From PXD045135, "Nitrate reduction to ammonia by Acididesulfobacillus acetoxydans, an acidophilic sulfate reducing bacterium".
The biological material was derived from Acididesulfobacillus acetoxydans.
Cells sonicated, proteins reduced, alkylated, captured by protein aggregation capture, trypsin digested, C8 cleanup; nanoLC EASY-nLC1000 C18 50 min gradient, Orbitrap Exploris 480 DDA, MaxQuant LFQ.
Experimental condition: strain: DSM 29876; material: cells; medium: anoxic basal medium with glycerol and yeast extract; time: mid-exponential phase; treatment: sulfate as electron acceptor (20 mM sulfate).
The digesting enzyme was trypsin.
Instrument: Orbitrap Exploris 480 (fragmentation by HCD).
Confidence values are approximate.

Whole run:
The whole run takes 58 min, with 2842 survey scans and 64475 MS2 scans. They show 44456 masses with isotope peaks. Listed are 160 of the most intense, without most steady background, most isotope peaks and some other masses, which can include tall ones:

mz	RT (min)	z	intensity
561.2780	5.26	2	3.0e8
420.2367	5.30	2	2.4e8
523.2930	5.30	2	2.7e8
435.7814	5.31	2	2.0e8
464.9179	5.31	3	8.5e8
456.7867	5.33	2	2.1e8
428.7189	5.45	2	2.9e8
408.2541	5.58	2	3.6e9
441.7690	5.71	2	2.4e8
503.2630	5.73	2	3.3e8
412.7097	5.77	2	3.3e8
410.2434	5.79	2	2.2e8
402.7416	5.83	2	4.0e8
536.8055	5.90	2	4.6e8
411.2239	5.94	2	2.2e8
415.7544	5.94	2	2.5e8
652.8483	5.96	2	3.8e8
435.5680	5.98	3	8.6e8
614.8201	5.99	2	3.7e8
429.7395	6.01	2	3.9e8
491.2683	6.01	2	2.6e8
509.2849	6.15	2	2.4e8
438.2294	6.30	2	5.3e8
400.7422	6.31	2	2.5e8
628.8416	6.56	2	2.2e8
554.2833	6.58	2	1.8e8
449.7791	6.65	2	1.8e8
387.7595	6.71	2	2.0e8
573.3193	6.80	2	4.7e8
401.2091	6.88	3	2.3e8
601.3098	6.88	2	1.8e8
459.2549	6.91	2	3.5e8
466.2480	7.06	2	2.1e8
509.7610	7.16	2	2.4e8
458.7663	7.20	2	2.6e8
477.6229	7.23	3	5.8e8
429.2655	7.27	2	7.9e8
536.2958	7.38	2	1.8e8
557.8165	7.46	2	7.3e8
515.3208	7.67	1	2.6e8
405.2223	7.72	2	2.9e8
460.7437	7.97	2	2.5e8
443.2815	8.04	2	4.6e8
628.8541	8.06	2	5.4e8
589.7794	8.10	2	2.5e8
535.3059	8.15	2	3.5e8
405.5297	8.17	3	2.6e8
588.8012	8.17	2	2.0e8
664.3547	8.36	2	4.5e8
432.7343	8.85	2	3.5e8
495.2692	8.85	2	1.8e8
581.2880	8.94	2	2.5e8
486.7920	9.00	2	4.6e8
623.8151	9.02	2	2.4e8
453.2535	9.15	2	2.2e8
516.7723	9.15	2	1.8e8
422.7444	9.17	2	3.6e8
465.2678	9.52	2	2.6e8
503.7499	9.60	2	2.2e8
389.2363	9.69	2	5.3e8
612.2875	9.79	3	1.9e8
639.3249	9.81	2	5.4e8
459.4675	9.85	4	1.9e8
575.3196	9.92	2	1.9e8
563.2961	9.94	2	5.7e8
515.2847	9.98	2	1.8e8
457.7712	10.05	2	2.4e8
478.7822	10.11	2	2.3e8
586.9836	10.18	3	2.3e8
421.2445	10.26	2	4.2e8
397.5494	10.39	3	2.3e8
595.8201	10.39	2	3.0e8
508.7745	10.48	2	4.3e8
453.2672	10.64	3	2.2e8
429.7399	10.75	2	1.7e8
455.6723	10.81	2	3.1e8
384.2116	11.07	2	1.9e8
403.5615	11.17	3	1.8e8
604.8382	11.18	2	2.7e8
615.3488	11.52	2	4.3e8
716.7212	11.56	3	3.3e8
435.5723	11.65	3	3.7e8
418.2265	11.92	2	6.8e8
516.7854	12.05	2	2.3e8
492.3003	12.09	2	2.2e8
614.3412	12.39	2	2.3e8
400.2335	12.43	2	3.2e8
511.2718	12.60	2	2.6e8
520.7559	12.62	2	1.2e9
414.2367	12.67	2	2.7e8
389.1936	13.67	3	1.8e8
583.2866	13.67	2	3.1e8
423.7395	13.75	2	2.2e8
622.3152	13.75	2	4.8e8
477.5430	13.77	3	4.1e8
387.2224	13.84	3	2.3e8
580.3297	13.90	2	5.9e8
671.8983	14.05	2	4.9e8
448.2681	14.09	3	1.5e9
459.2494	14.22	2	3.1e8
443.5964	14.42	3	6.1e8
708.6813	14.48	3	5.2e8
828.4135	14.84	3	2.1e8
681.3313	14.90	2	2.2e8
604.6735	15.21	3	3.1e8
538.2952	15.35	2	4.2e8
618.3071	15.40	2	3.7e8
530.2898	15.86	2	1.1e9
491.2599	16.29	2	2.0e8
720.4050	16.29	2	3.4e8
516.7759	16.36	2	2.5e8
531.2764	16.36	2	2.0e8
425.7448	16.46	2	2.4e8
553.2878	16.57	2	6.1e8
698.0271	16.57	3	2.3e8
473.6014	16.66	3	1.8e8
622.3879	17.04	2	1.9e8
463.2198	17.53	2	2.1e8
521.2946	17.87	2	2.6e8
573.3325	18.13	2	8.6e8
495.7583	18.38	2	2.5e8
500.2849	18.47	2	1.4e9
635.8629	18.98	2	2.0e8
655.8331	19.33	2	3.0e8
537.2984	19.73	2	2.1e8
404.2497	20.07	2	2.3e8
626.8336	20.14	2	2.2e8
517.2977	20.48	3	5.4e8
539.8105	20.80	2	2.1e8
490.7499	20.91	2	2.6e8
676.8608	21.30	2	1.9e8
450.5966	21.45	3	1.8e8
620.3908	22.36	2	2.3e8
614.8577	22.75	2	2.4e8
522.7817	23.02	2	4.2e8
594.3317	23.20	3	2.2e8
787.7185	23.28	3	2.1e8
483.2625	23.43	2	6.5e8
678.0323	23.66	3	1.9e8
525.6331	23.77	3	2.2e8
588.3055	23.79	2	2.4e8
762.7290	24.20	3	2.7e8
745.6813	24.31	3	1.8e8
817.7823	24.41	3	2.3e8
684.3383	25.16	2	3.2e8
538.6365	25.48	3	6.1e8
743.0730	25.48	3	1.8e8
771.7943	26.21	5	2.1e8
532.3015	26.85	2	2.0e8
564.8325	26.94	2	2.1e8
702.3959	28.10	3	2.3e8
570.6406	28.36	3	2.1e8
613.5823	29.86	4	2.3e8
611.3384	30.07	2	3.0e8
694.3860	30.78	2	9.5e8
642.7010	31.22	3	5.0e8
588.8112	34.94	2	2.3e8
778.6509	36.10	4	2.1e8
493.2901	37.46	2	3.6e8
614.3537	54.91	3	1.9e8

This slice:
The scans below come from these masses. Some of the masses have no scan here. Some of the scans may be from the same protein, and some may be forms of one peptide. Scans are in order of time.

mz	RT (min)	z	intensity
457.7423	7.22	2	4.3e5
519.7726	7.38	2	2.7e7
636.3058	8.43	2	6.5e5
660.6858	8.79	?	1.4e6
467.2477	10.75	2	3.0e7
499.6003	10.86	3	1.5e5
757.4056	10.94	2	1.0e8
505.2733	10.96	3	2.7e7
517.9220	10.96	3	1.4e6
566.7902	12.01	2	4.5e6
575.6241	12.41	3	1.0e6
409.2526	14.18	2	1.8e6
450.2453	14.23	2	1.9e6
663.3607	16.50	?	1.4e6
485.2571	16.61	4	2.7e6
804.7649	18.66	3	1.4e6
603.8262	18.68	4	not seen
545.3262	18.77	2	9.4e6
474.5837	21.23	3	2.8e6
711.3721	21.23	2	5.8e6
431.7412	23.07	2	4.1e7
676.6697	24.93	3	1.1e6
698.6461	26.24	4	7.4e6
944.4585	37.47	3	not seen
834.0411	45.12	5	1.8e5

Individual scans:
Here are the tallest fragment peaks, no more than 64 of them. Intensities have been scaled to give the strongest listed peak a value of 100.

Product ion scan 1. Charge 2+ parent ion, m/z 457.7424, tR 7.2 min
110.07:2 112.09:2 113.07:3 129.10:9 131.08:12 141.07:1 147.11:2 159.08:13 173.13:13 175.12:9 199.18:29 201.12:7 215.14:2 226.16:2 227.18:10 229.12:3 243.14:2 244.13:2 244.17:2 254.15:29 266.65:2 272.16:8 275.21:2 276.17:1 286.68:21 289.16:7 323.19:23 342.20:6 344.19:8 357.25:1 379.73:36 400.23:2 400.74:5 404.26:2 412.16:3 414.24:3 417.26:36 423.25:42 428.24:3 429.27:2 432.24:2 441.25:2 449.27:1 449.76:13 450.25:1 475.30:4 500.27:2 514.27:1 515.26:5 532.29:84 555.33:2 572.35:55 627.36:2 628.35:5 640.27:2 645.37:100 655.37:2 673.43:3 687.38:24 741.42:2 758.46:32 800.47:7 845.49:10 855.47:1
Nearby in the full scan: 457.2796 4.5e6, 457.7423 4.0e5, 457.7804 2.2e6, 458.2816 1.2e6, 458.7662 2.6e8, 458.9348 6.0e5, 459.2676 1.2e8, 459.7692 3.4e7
Peak labels: 147.11 is y1 | 275.21 is y2 | 412.16 is b3 | 640.27 is b5 | 129.10 is y1-H2O | 110.07 is immonium H
Rank 1: [-17.0265]-QYHLDKK
Certainty: very likely, 85%
From: D-ribose-binding protein (DEACI_0955, A0A8S0W7J6)

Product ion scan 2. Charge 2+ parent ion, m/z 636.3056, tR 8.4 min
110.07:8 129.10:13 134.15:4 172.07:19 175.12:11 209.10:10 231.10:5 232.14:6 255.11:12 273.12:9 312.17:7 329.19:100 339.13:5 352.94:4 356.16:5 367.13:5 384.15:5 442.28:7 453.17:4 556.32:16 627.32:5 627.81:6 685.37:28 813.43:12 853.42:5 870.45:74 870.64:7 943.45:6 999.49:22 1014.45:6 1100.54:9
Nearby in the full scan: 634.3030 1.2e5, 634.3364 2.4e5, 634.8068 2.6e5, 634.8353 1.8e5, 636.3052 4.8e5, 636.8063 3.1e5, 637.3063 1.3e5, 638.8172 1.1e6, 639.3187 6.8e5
Peak labels: 175.12 is y1 | 232.14 is y2 | 329.19 is y3 | 442.28 is y4 | 556.32 is y5 | 685.37 is y6 | 813.43 is y7 | 870.45 is y8 | 999.49 is y9 | 1100.54 is y10 | 172.07 is b2 | 273.12 is b3 | 312.17 is y3-NH3 | 853.42 is y8-NH3 | 255.11 is b3-H2O | 384.15 is b4-H2O | 231.10 is internal TE
Rank 1: GNTEGQENIPGR
Certainty: near certain, 99%
From: Stage II sporulation protein R (DEACI_0142, A0A8S0XA62)

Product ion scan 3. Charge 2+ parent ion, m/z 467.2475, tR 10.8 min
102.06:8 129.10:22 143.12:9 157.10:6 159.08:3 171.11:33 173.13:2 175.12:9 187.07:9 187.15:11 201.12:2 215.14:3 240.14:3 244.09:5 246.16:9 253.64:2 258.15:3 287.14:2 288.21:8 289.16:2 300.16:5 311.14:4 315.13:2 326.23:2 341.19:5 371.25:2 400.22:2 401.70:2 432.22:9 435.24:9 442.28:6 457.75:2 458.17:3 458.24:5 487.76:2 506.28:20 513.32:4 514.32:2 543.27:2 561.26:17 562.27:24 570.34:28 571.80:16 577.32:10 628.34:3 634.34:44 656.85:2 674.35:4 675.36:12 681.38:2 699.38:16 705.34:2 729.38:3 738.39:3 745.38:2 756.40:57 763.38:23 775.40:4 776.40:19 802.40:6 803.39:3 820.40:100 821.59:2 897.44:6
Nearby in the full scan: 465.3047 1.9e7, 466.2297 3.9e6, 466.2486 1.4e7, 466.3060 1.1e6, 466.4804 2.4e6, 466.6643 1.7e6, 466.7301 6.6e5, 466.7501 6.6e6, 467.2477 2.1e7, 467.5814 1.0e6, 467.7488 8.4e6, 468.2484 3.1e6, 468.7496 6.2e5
Peak labels: 175.12 is y1 | 288.21 is y2 | 435.24 is y3 | 506.28 is y4 | 253.64 is y4 2+ | 577.32 is y5 | 289.16 is y5 2+ | 634.34 is y6 | 763.38 is y7 | 820.40 is y8 | 171.11 is b2 | 300.16 is b3 | 442.28 is y4-CH4SO | 513.32 is y5-CH4SO | 570.34 is y6-CH4SO | 699.38 is y7-CH4SO | 745.38 is y7-H2O | 756.40 is y8-CH4SO | 802.40 is y8-H2O | 803.39 is y8-NH3 | 401.70 is y8-H2O 2+ | 143.12 is a2 | 458.24 is precursor-H2O 2+ | 159.08 is internal GE-CO | 187.07 is internal GE | 244.09 is internal GEG | 315.13 is internal GEGA | 102.06 is immonium E
Rank 1: IGEGAAM[+15.9949]IR
Certainty: near certain, 99%
From: Pyridoxal 5'-phosphate synthase subunit PdxS (pdxS, A0A8S0XAI0)

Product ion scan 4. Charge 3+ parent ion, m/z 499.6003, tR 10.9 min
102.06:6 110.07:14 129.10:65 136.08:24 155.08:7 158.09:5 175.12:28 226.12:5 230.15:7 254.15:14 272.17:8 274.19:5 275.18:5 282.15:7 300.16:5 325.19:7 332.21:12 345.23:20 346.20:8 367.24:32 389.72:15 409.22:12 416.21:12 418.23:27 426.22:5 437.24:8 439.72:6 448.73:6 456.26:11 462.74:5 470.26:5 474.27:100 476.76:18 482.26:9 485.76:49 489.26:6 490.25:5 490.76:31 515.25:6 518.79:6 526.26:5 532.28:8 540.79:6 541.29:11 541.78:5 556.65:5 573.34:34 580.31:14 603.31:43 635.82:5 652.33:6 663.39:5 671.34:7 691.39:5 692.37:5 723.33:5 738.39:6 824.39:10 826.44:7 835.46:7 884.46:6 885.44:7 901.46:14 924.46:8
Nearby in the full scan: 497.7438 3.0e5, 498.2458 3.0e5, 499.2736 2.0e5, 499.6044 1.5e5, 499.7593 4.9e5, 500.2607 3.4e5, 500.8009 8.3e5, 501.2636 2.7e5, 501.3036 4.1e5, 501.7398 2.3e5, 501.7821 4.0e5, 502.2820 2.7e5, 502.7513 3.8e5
Peak labels: 175.12 is y1 | 274.19 is y2 | 345.23 is y3 | 474.27 is y4 | 573.34 is y5 | 826.44 is y8 | 541.29 is y11 2+ | 230.15 is b2 | 416.21 is b4 | 671.34 is b7 | 924.46 is b10 | 462.74 is b10 2+ | 158.09 is y1-NH3 | 456.26 is y4-H2O | 532.28 is y11-H2O 2+ | 282.15 is internal VEA-H2O | 300.16 is internal VEA | 102.06 is immonium E
Rank 1: TKGEPGTGN[-17.0265]VVEAVR
Certainty: likely, 70%
From: Pyridoxal 5'-phosphate synthase subunit PdxS (pdxS, A0A8S0XAI0), if the peptide is right

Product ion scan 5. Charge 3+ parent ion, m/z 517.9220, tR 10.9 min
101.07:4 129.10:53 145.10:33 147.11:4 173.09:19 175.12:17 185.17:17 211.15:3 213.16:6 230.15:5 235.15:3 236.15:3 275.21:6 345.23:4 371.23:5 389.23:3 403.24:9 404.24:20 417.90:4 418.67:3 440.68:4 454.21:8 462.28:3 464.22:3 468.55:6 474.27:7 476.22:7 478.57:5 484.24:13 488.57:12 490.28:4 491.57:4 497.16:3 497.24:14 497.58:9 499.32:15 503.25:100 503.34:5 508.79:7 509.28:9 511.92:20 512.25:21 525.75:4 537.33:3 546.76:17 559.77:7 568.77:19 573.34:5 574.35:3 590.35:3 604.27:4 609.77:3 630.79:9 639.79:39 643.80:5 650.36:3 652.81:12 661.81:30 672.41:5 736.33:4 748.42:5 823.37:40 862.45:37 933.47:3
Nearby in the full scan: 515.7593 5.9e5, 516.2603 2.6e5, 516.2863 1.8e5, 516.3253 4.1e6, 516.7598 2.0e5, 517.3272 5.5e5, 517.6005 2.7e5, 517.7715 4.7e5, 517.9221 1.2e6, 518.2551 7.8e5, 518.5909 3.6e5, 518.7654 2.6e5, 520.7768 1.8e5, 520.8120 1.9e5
Peak labels: 175.12 is y1 | 345.23 is y3 | 474.27 is y4 | 573.34 is y5 | 672.41 is y6 | 661.81 is y13 2+ | 484.24 is y14 3+ | 230.15 is b2 | 440.68 is b9 2+ | 604.27 is b12 2+ | 639.79 is b13 2+ | 652.81 is y13-H2O 2+ | 630.79 is b13-H2O 2+ | 511.92 is precursor-H2O 3+ | 512.25 is precursor-NH3 3+
Rank 1: TKGEPGTGNVVEAVR with a calcium ion in place of two protons (+37.947 Da) (unlocalised)
Certainty: very likely, 90%
From: Pyridoxal 5'-phosphate synthase subunit PdxS (pdxS, A0A8S0XAI0)

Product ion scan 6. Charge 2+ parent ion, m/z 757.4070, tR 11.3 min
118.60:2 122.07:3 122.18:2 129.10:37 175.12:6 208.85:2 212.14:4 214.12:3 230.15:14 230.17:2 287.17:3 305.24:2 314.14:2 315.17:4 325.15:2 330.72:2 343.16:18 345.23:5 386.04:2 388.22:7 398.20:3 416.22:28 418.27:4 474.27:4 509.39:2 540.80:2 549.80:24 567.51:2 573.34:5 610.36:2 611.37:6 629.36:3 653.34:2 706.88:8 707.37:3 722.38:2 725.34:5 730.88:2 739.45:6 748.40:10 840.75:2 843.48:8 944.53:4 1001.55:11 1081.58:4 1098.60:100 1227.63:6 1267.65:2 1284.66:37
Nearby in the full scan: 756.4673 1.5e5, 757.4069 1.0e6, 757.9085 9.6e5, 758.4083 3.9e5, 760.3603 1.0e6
Relative to scan 5, this peptide measures about 37.94 Da lighter. Recurring here: that scan's b2, y1, y3, y4 and y5.
Peak labels: 175.12 is y1 | 345.23 is y3 | 474.27 is y4 | 573.34 is y5 | 843.48 is y8 | 944.53 is y9 | 1098.60 is y11 | 549.80 is y11 2+ | 1227.63 is y12 | 1284.66 is y13 | 706.88 is y14 2+ | 230.15 is b2 | 287.17 is b3 | 416.22 is b4 | 1081.58 is y11-NH3 | 540.80 is y11-H2O 2+ | 212.14 is b2-H2O | 398.20 is b4-H2O | 388.22 is a4 | 748.40 is precursor-H2O 2+ | 214.12 is internal NV | 315.17 is internal KGE
Rank 1: TKGEPGTGNVVEAVR
Certainty: near certain, 99%
From: Pyridoxal 5'-phosphate synthase subunit PdxS (pdxS, A0A8S0XAI0)

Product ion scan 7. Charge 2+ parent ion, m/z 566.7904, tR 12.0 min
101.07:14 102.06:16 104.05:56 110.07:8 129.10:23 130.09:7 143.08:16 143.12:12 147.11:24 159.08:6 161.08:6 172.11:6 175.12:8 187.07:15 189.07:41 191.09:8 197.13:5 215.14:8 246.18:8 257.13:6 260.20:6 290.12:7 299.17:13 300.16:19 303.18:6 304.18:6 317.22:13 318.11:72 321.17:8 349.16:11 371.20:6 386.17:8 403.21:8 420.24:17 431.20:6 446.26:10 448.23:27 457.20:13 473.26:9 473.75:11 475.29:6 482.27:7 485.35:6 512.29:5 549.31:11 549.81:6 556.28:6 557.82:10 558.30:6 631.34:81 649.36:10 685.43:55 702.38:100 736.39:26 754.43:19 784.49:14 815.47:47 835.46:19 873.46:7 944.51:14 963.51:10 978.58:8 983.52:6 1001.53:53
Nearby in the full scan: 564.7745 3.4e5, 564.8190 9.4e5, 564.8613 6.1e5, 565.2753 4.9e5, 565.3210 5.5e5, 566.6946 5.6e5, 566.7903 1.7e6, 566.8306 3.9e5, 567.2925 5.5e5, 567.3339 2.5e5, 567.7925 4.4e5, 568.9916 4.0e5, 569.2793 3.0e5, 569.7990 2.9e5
Peak labels: 147.11 is y1 | 246.18 is y2 | 317.22 is y3 | 446.26 is y4 | 631.34 is y6 | 702.38 is y7 | 815.47 is y8 | 944.51 is y9 | 1001.53 is y10 | 189.07 is b2 | 318.11 is b3 | 431.20 is b4 | 129.10 is y1-H2O | 130.09 is y1-NH3 | 983.52 is y10-H2O | 161.08 is a2 | 290.12 is a3 | 159.08 is internal GE-CO | 187.07 is internal GE | 257.13 is internal AGQ | 300.16 is internal GEL | 371.20 is internal GELA | 386.17 is internal AGQE | 101.07 is immonium Q | 102.06 is immonium E | 104.05 is immonium M
Rank 1: MGELAGQEAVK
Certainty: near certain, 99%
From: D-ribose-binding protein (DEACI_0955, A0A8S0W7J6)
Probable co-eluting peptide: GPGHVPLSQLK, charge 2, m/z 566.83; its peaks: 260.20 is y2 | 349.16 is b4 | 448.23 is b5 | 475.29 is y4 | 685.43 is y6 | 784.49 is y7 | 873.46 is b9 | 978.58 is y9

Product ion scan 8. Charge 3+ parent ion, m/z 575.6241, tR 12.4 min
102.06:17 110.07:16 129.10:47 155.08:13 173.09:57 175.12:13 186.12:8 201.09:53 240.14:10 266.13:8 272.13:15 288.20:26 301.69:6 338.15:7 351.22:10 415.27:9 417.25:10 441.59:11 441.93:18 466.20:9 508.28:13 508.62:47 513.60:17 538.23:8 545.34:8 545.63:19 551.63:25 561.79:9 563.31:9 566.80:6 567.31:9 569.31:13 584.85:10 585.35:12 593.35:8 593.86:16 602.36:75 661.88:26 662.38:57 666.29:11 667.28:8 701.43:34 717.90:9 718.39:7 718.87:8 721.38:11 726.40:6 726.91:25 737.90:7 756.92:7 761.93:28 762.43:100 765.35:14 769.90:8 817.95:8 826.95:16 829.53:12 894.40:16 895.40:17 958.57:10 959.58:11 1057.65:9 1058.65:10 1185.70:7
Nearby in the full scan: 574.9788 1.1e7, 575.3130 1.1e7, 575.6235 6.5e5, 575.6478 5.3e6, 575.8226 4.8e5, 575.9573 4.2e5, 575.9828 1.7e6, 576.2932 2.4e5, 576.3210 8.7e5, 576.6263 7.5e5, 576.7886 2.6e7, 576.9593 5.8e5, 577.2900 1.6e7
Peak labels: 175.12 is y1 | 721.38 is y13 2+ | 769.90 is y14 2+ | 513.60 is y14 3+ | 737.90 is y14-CH4SO 2+ | 102.06 is immonium E | 110.07 is immonium H
Rank 1: GEPGTGNVVEAVRHM[+15.9949]R
Certainty: toss-up, 60%
From: Pyridoxal 5'-phosphate synthase subunit PdxS (pdxS, A0A8S0XAI0), if the peptide is right
Probable co-eluting peptide: AEAEHQVEKVGKELR, charge 3, m/z 574.98; its peaks: 201.09 is b2 | 272.13 is b3 | 288.20 is y2 | 417.25 is y3 | 538.23 is b5 | 545.34 is y4 | 602.36 is y5 | 666.29 is b6 | 701.43 is y6 | 765.35 is b7 | 829.53 is y7 | 894.40 is b8 | 958.57 is y8

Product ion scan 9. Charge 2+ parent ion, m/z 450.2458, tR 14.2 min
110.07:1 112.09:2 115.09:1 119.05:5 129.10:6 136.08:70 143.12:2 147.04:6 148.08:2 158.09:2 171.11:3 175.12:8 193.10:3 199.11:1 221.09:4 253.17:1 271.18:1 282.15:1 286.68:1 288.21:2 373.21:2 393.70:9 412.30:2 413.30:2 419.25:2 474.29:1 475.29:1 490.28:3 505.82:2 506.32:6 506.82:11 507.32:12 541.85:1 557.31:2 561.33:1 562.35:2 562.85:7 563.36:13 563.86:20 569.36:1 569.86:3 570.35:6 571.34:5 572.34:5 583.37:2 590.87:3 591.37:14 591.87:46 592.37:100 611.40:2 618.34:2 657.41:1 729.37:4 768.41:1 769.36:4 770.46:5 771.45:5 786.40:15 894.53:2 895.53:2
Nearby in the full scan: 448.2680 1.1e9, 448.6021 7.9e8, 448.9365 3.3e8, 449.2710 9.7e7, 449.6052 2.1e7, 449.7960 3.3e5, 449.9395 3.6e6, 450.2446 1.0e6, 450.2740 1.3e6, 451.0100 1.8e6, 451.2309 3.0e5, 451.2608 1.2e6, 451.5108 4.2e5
Peak labels: 175.12 is y1 | 288.21 is y2 | 419.25 is y3 | 490.28 is y4 | 618.34 is y6 | 729.37 is y7 | 786.40 is y8 | 393.70 is y8 2+ | 171.11 is b2 | 282.15 is b3 | 158.09 is y1-NH3 | 271.18 is y2-NH3 | 143.12 is a2 | 112.09 is immonium R-NH3
Rank 1: IGE[-18.0106]GAAMIR
Certainty: toss-up, 40%
From: Pyridoxal 5'-phosphate synthase subunit PdxS (pdxS, A0A8S0XAI0), if the peptide is right

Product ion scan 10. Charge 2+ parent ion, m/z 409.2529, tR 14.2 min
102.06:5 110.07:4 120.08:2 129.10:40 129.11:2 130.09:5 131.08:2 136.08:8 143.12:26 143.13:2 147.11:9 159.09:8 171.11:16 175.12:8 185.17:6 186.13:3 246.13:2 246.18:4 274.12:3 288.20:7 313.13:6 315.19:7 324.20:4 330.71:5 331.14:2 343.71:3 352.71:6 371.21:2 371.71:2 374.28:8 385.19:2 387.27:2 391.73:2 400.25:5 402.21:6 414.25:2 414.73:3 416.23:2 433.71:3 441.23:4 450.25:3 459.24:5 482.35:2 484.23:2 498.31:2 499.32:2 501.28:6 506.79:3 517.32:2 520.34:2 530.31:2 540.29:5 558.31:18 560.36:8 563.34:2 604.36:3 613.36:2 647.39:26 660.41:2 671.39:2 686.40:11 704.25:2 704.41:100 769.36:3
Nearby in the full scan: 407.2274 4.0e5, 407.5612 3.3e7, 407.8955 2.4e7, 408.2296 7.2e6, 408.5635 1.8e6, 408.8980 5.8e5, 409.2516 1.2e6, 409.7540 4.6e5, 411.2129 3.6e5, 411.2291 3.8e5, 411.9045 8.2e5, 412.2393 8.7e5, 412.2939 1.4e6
Peak labels: 147.11 is y1 | 246.18 is y2 | 374.28 is y3 | 560.36 is y4 | 647.39 is y5 | 324.20 is y5 2+ | 704.41 is y6 | 352.71 is y6 2+ | 171.11 is b2 | 671.39 is b6 | 129.10 is y1-H2O | 130.09 is y1-NH3 | 686.40 is y6-H2O | 343.71 is y6-H2O 2+ | 143.12 is a2 | 400.25 is precursor-H2O 2+ | 246.13 is internal SW-CO | 274.12 is internal SW | 313.13 is internal GSW-H2O | 315.19 is internal WK | 331.14 is internal GSW | 402.21 is internal SWK | 414.25 is internal WKV | 459.24 is internal GSWK | 501.28 is internal SWKV | 159.09 is immonium W
Rank 1: IGSWKVK
Certainty: near certain, 99%
From: Pyridoxal 5'-phosphate synthase subunit PdxS (pdxS, A0A8S0XAI0)

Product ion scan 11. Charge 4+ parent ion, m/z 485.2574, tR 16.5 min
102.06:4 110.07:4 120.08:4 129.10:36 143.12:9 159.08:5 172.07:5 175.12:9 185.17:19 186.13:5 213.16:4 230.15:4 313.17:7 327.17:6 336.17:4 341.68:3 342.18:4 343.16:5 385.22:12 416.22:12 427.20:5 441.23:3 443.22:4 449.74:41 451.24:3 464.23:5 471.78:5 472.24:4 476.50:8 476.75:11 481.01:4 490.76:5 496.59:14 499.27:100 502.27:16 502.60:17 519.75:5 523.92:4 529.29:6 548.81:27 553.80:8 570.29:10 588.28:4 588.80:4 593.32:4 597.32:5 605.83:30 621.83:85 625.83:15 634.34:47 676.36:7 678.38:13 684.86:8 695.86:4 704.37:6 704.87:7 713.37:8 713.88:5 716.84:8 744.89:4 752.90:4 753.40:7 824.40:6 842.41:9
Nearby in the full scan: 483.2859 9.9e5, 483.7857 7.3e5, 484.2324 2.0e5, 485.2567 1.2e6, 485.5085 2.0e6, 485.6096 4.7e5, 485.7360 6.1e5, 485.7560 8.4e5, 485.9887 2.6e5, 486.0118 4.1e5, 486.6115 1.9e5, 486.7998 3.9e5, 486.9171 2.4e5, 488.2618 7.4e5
Against scan 6, this peptide measures about 424.20 Da heavier. Shared peaks include scan 6's b2, b4 and y1.
Peak labels: 175.12 is y1 | 443.22 is y3 | 385.22 is y6 2+ | 449.74 is y7 2+ | 499.27 is y8 2+ | 548.81 is y9 2+ | 605.83 is y10 2+ | 634.34 is y11 2+ | 684.86 is y12 2+ | 713.37 is y13 2+ | 230.15 is b2 | 416.22 is b4 | 570.29 is b6 | 336.17 is b7 2+ | 842.41 is b9 | 441.23 is y7-NH3 2+ | 490.76 is y8-NH3 2+ | 597.32 is y10-NH3 2+ | 625.83 is y11-NH3 2+ | 676.36 is y12-NH3 2+ | 704.37 is y13-H2O 2+ | 704.87 is y13-NH3 2+ | 752.90 is y14-H2O 2+ | 753.40 is y14-NH3 2+ | 327.17 is b7-H2O 2+ | 824.40 is b9-H2O | 159.08 is internal GT | 172.07 is internal GN | 186.13 is internal KG | 427.20 is internal PGTGN | 102.06 is immonium E | 110.07 is immonium H
Rank 1: TKGEPGTGNVVEAVRHMR
Certainty: near certain, 99%
From: Pyridoxal 5'-phosphate synthase subunit PdxS (pdxS, A0A8S0XAI0)

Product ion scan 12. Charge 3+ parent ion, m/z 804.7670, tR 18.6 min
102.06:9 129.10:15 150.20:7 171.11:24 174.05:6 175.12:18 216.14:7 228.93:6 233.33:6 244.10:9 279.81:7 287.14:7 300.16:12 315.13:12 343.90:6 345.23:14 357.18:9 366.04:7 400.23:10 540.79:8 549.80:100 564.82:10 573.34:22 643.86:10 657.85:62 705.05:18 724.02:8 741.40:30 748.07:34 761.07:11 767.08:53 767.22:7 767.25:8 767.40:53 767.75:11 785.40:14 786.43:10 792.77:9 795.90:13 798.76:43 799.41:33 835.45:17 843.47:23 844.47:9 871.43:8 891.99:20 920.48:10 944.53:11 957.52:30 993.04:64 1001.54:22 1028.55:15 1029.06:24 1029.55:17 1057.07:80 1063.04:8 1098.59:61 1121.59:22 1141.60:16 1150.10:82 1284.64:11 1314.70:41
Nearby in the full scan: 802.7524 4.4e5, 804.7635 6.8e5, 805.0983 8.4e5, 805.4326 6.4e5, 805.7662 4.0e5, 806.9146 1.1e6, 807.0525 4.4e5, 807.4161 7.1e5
Relative to scan 6, this peptide measures about 898.48 Da heavier. The peaks in common include that scan's y1, y3, y5, y8, y9, y11, y11 2+ and y13. Shifted by that mass: that scan's b4 to 1314.70 (b13 here).
Peak labels: 175.12 is y1 | 345.23 is y3 | 573.34 is y5 | 843.47 is y8 | 944.53 is y9 | 1001.54 is y10 | 1098.59 is y11 | 549.80 is y11 2+ | 1284.64 is y13 | 835.45 is y16 2+ | 891.99 is y17 2+ | 957.52 is y18 2+ | 993.04 is y19 2+ | 1028.55 is y20 2+ | 1057.07 is y21 2+ | 705.05 is y21 3+ | 1121.59 is y22 2+ | 748.07 is y22 3+ | 1150.10 is y23 2+ | 171.11 is b2 | 300.16 is b3 | 357.18 is b4 | 564.82 is b11 2+ | 1314.70 is b13 | 657.85 is b13 2+ | 785.40 is b16 2+ | 920.48 is b19 2+ | 540.79 is y11-H2O 2+ | 1141.60 is y23-NH3 2+ | 798.76 is precursor-H2O 3+ | 244.10 is internal GEG | 315.13 is internal GEGA | 102.06 is immonium E | 1029.06 is y20 2+ 13C
Rank 1: IGEGAAMIRTKGEPGTGNVVEAVR
Certainty: near certain, 99%
From: Pyridoxal 5'-phosphate synthase subunit PdxS (pdxS, A0A8S0XAI0)

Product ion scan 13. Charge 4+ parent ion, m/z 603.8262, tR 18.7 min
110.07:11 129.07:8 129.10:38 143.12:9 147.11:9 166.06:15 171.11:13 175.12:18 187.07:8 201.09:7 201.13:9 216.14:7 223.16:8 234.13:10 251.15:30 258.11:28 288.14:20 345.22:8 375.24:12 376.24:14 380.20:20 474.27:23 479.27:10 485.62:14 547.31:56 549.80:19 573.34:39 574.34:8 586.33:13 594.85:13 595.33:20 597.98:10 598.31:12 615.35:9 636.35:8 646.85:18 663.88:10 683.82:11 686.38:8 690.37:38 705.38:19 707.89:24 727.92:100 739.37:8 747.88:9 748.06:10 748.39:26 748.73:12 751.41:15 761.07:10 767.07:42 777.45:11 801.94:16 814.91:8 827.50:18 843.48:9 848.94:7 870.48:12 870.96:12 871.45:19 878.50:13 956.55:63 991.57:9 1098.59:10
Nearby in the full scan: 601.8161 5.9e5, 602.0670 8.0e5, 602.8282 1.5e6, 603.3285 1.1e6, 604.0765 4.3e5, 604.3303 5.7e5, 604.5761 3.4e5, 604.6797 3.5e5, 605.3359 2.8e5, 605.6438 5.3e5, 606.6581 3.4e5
Same neutral mass as scan 12, at another charge and at about the same time. The peaks in common include that scan's b2, y1, y3, y5, y8, y11, y11 2+ and y22 3+.
Peak labels: 175.12 is y1 | 345.22 is y3 | 474.27 is y4 | 573.34 is y5 | 843.48 is y8 | 1098.59 is y11 | 549.80 is y11 2+ | 748.06 is y22 3+ | 767.07 is y23 3+ | 171.11 is b2 | 143.12 is a2 | 258.11 is internal EGA
Rank 1: IGEGAAMIRTKGEPGTGNVVEAVR
Certainty: very likely, 90%
From: Pyridoxal 5'-phosphate synthase subunit PdxS (pdxS, A0A8S0XAI0)
Probable co-eluting peptide: IHEVLTEIPR, charge 2, m/z 603.85; its peaks: 251.15 is b2 | 380.20 is b3 | 479.27 is b4 | 827.50 is y7 | 956.55 is y8

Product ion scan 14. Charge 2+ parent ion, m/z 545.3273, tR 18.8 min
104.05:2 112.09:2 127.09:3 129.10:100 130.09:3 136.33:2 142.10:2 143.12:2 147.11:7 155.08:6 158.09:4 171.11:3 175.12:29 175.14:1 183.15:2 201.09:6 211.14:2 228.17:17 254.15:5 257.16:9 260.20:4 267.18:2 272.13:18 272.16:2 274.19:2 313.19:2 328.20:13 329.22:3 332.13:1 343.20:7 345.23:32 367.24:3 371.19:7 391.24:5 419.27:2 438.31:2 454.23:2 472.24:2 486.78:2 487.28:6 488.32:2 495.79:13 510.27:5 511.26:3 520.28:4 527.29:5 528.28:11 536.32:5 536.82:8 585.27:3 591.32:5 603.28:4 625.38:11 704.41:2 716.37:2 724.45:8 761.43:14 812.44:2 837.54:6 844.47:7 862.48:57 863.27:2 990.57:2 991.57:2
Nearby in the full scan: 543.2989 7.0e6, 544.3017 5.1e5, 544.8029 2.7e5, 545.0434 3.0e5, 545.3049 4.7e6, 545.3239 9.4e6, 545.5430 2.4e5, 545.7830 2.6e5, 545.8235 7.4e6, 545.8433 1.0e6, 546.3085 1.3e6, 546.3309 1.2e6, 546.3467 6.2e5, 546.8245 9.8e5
Peak labels: 147.11 is y1 | 260.20 is y2 | 391.24 is y3 | 520.28 is y4 | 591.32 is y5 | 704.41 is y6 | 761.43 is y7 | 862.48 is y8 | 990.57 is y9 | 495.79 is y9 2+ | 228.17 is b2 | 329.22 is b3 | 129.10 is y1-H2O | 130.09 is y1-NH3 | 844.47 is y8-H2O | 486.78 is y9-H2O 2+ | 487.28 is y9-NH3 2+ | 211.14 is b2-NH3 | 812.44 is b8-H2O | 536.32 is precursor-H2O 2+ | 272.16 is internal TGL | 343.20 is internal TGLA | 371.19 is internal GLAE | 104.05 is immonium M
Rank 1: VKTGLAEMLK
Certainty: near certain, 99%
From: Pyridoxal 5'-phosphate synthase subunit PdxS (pdxS, A0A8S0XAI0)
Probable co-eluting peptide: GPVLVHVLTR, charge 2, m/z 545.85; its peaks: 155.08 is b2 | 175.12 is y1 | 254.15 is b3 | 367.24 is b4 | 488.32 is y4 | 625.38 is y5 | 724.45 is y6 | 837.54 is y7

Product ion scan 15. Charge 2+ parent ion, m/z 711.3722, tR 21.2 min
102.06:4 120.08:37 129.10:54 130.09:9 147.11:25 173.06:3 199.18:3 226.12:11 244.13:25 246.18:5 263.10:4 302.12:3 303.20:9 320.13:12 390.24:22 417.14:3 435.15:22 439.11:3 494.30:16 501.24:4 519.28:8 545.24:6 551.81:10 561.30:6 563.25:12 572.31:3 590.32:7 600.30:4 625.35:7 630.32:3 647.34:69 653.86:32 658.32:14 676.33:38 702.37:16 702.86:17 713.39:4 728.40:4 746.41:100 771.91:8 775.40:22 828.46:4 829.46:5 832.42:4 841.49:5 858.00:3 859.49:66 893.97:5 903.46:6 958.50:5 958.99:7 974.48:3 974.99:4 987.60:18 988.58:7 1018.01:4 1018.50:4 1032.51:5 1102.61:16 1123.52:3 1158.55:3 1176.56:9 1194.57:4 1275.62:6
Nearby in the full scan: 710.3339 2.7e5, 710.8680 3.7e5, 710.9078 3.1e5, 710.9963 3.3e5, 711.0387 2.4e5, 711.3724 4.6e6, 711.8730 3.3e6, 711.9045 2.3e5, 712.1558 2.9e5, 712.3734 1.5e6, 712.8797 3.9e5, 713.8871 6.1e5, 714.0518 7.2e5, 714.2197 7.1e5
Peak labels: 147.11 is y1 | 246.18 is y2 | 303.20 is y3 | 390.24 is y4 | 519.28 is y5 | 590.32 is y6 | 647.34 is y7 | 746.41 is y8 | 859.49 is y9 | 987.60 is y10 | 494.30 is y10 2+ | 1102.61 is y11 | 551.81 is y11 2+ | 625.35 is y12 2+ | 653.86 is y13 2+ | 173.06 is b2 | 320.13 is b3 | 435.15 is b4 | 563.25 is b5 | 676.33 is b6 | 775.40 is b7 | 832.42 is b8 | 903.46 is b9 | 1032.51 is b10 | 1176.56 is b12 | 1275.62 is b13 | 129.10 is y1-H2O | 130.09 is y1-NH3 | 572.31 is y6-H2O | 728.40 is y8-H2O | 841.49 is y9-H2O | 302.12 is b3-H2O | 417.14 is b4-H2O | 545.24 is b5-H2O | 658.32 is b6-H2O | 1158.55 is b12-H2O | 702.37 is precursor-H2O 2+ | 702.86 is precursor-NH3 2+ | 244.13 is internal DK | 263.10 is internal FD | 102.06 is immonium E | 120.08 is immonium F
Rank 1: DGFDKIVGAESGVK
Certainty: near certain, 99%
From: D-ribose-binding protein (DEACI_0955, A0A8S0W7J6)

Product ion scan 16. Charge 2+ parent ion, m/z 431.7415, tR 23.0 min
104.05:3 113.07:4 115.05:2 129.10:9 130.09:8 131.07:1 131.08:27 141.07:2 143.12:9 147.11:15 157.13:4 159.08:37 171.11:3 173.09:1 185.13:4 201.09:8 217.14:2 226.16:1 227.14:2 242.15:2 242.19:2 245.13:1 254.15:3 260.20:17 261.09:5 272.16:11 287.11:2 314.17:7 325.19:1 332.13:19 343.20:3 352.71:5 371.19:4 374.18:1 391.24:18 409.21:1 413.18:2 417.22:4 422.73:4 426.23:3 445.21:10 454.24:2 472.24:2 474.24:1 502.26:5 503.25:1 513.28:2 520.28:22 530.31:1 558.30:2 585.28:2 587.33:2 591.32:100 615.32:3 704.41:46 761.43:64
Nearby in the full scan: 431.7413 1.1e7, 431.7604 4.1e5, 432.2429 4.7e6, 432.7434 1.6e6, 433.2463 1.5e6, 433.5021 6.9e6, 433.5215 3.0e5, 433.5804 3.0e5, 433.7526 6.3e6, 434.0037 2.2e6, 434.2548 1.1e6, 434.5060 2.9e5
Relative to scan 14, this peptide measures about 227.17 Da lighter. The peaks in common include that scan's y1, y2, y3, y4, y5, y6 and y7.
Peak labels: 147.11 is y1 | 260.20 is y2 | 391.24 is y3 | 520.28 is y4 | 591.32 is y5 | 704.41 is y6 | 352.71 is y6 2+ | 761.43 is y7 | 159.08 is b2 | 272.16 is b3 | 343.20 is b4 | 472.24 is b5 | 129.10 is y1-H2O | 130.09 is y1-NH3 | 242.19 is y2-H2O | 141.07 is b2-H2O | 254.15 is b3-H2O | 325.19 is b4-H2O | 454.24 is b5-H2O | 585.28 is b6-H2O | 131.08 is a2 | 422.73 is precursor-H2O 2+ | 143.12 is internal GL-CO | 157.13 is internal LA-CO | 171.11 is internal GL | 173.09 is internal AE-CO | 185.13 is internal LA | 201.09 is internal AE | 217.14 is internal ML-CO | 242.15 is internal GLA | 245.13 is internal ML | 261.09 is internal EM | 314.17 is internal LAE | 332.13 is internal AEM | 371.19 is internal GLAE | 374.18 is internal EML | 445.21 is internal LAEM | 104.05 is immonium M
Rank 1: TGLAEMLK
Certainty: near certain, 99%
From: Pyridoxal 5'-phosphate synthase subunit PdxS (pdxS, A0A8S0XAI0)

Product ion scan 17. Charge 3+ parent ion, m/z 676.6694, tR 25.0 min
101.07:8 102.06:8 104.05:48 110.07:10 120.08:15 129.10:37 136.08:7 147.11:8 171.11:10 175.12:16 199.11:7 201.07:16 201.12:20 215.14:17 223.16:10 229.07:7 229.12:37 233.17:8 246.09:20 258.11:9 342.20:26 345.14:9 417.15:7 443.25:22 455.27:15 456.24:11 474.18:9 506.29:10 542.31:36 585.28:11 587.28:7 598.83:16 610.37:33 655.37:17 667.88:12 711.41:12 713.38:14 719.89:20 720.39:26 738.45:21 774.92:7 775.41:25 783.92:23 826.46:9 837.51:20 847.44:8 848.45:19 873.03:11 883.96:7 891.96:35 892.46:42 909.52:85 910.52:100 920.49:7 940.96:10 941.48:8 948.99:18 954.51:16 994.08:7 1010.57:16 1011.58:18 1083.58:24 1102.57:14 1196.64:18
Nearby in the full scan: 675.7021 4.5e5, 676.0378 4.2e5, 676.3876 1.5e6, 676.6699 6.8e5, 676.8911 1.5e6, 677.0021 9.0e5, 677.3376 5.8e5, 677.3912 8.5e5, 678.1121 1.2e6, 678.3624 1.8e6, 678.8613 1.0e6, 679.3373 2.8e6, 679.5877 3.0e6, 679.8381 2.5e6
Peak labels: no assignments
Rank 1: none found
Part of the spectrum fits: DLLTPTTPPAGIR, charge 2, m/z 676.39; its peaks: 175.12 is y1 | 229.12 is b2 | 342.20 is b3 | 443.25 is b4 | 610.37 is y6 | 909.52 is y9 | 1010.57 is y10

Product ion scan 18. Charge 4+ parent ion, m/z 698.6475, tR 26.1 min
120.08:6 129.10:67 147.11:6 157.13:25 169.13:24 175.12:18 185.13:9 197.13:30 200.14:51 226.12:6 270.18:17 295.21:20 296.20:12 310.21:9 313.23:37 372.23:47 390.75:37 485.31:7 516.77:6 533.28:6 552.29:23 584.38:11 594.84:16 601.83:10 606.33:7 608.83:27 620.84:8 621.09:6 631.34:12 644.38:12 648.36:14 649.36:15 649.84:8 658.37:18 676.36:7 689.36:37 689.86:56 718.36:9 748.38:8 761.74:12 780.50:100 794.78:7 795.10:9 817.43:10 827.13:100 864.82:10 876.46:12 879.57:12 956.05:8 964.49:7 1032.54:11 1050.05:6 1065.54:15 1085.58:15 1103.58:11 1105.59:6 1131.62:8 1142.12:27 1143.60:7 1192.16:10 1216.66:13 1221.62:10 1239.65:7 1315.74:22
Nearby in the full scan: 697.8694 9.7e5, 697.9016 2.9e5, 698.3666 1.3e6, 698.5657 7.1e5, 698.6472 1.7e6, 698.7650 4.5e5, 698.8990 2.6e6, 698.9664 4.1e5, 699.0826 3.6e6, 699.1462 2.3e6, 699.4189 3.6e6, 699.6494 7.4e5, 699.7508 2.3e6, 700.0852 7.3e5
Peak labels: 147.11 is y1 | 718.36 is y6 | 817.43 is y7 | 964.49 is y8 | 1065.54 is y9 | 533.28 is y9 2+ | 1050.05 is y19 2+ | 1085.58 is y20 2+ | 1142.12 is y21 2+ | 761.74 is y21 3+ | 794.78 is y22 3+ | 827.13 is y23 3+ | 864.82 is y24 3+ | 200.14 is b2 | 313.23 is b3 | 129.10 is y1-H2O | 295.21 is b3-H2O | 296.20 is b3-NH3 | 197.13 is b4-NH3 2+ | 310.21 is internal IPV | 120.08 is immonium F
Rank 1: AKIPVIAVDRPAEGPIVTFVGRDNEK
Certainty: very likely, 90%
From: D-ribose-binding protein (DEACI_0955, A0A8S0W7J6)
Probable co-eluting peptide: AIKEGKFAEEIVPVVIPQK, charge 3, m/z 699.08; its peaks: 185.13 is b2 | 372.23 is y3 | 485.31 is y4 | 584.38 is y5 | 780.50 is y7 | 879.57 is y8 | 1103.58 is b10 | 1216.66 is b11 | 1315.74 is b12

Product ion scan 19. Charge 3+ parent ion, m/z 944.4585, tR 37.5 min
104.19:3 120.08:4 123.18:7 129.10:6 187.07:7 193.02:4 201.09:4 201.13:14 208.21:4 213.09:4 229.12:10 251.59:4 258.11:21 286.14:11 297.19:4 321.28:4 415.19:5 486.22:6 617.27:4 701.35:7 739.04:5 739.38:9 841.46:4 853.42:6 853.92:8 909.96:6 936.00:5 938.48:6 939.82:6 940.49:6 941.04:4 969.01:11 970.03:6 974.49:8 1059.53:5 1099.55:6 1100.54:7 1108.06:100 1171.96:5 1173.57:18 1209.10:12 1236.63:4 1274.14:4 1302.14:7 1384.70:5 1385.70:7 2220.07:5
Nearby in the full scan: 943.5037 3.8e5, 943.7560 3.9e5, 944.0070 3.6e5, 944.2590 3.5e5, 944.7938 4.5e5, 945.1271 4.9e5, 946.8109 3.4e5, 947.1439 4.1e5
Peak labels: 853.42 is y14 2+ | 909.96 is y15 2+ | 974.49 is y16 2+ | 1059.53 is y18 2+ | 1108.06 is y19 2+ | 1173.57 is y20 2+ | 1209.10 is y21 2+ | 1302.14 is y23 2+ | 229.12 is b2 | 286.14 is b3 | 415.19 is b4 | 486.22 is b5 | 617.27 is b6 | 1099.55 is y19-NH3 2+ | 201.13 is a2 | 938.48 is precursor-H2O 3+ | 187.07 is internal GE | 201.09 is internal EA | 258.11 is internal QE | 853.92 is y14 2+ 13C
Rank 1: DLGEAMPGLEISTIAENQRMQERGW
Certainty: very likely, 90%
From: Pyridoxal 5'-phosphate synthase subunit PdxS (pdxS, A0A8S0XAI0)

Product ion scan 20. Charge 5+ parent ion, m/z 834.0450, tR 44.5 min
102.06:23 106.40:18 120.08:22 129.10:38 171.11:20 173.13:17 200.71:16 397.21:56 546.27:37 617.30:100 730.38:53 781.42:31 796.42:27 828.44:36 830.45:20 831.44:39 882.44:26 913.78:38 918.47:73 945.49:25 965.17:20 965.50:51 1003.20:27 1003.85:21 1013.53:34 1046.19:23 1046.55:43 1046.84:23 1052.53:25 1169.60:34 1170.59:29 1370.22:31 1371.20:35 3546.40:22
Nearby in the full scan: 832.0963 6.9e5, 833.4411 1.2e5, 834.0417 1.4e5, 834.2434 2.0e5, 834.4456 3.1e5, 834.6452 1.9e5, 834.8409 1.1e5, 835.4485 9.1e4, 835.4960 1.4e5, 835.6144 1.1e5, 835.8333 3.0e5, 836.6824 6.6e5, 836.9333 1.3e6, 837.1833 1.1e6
Peak labels: 546.27 is y4 | 617.30 is y5 | 730.38 is y6 | 831.44 is y7 | 918.47 is y8 | 171.11 is b2 | 1169.60 is b11 | 1370.22 is b26 2+ | 965.17 is b28 3+ | 1013.53 is y19-H2O 2+ | 830.45 is precursor-H2O 5+ | 397.21 is internal PGLE | 102.06 is immonium E | 120.08 is immonium F
Rank 1: AVVLATTHFNDPKTLADISKDLGEAMPGLEISTIAENQR
Certainty: toss-up, 60%
From: Pyridoxal 5'-phosphate synthase subunit PdxS (pdxS, A0A8S0XAI0), if the peptide is right

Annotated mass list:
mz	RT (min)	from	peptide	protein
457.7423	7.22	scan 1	[-17.0265]-QYHLDKK	D-ribose-binding protein (A0A8S0W7J6)
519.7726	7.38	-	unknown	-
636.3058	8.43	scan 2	GNTEGQENIPGR	Stage II sporulation protein R (A0A8S0XA62)
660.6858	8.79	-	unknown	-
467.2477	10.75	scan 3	IGEGAAM[+15.9949]IR	pdxS
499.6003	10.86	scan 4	TKGEPGTGN[-17.0265]VVEAVR (uncertain)	pdxS, if the peptide is right
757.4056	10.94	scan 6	TKGEPGTGNVVEAVR	pdxS
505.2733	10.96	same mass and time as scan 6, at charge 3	TKGEPGTGNVVEAVR	pdxS
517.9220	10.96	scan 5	TKGEPGTGNVVEAVR and a calcium ion in place of two protons (+37.947 Da), position not fixed by the fragments	pdxS
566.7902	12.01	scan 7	MGELAGQEAVK	D-ribose-binding protein (A0A8S0W7J6)
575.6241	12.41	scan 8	GEPGTGNVVEAVRHM[+15.9949]R (uncertain)	pdxS, if the peptide is right
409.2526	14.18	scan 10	IGSWKVK	pdxS
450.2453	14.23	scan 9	IGE[-18.0106]GAAMIR (only a guess)	pdxS, if the peptide is right
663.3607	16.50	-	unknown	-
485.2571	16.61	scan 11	TKGEPGTGNVVEAVRHMR	pdxS
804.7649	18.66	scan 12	IGEGAAMIRTKGEPGTGNVVEAVR	pdxS
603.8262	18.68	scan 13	IGEGAAMIRTKGEPGTGNVVEAVR	pdxS
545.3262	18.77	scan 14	VKTGLAEMLK	pdxS
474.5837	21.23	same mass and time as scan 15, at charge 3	DGFDKIVGAESGVK	D-ribose-binding protein (A0A8S0W7J6)
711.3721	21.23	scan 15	DGFDKIVGAESGVK	D-ribose-binding protein (A0A8S0W7J6)
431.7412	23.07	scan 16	TGLAEMLK	pdxS
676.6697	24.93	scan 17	unknown	-
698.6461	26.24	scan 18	AKIPVIAVDRPAEGPIVTFVGRDNEK	D-ribose-binding protein (A0A8S0W7J6)
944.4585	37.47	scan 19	DLGEAMPGLEISTIAENQRMQERGW	pdxS
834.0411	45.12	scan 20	AVVLATTHFNDPKTLADISKDLGEAMPGLEISTIAENQR (uncertain)	pdxS, if the peptide is right

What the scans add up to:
- Scans 1, 7, 15 and 18: 4 peptides of D-ribose-binding protein (DEACI_0955, A0A8S0W7J6). These scans cover residues 127-163, 192-205 and 253-259 of its 342 residues.
- Scans 3, 5, 6, 10, 11, 12, 13, 14, 16 and 19: 8 peptides of Pyridoxal 5'-phosphate synthase subunit PdxS (pdxS, A0A8S0XAI0). These scans cover residues 4-18, 139-165 and 270-294 of its 294 residues. Scans 4, 8, 9 and 20 may belong here too.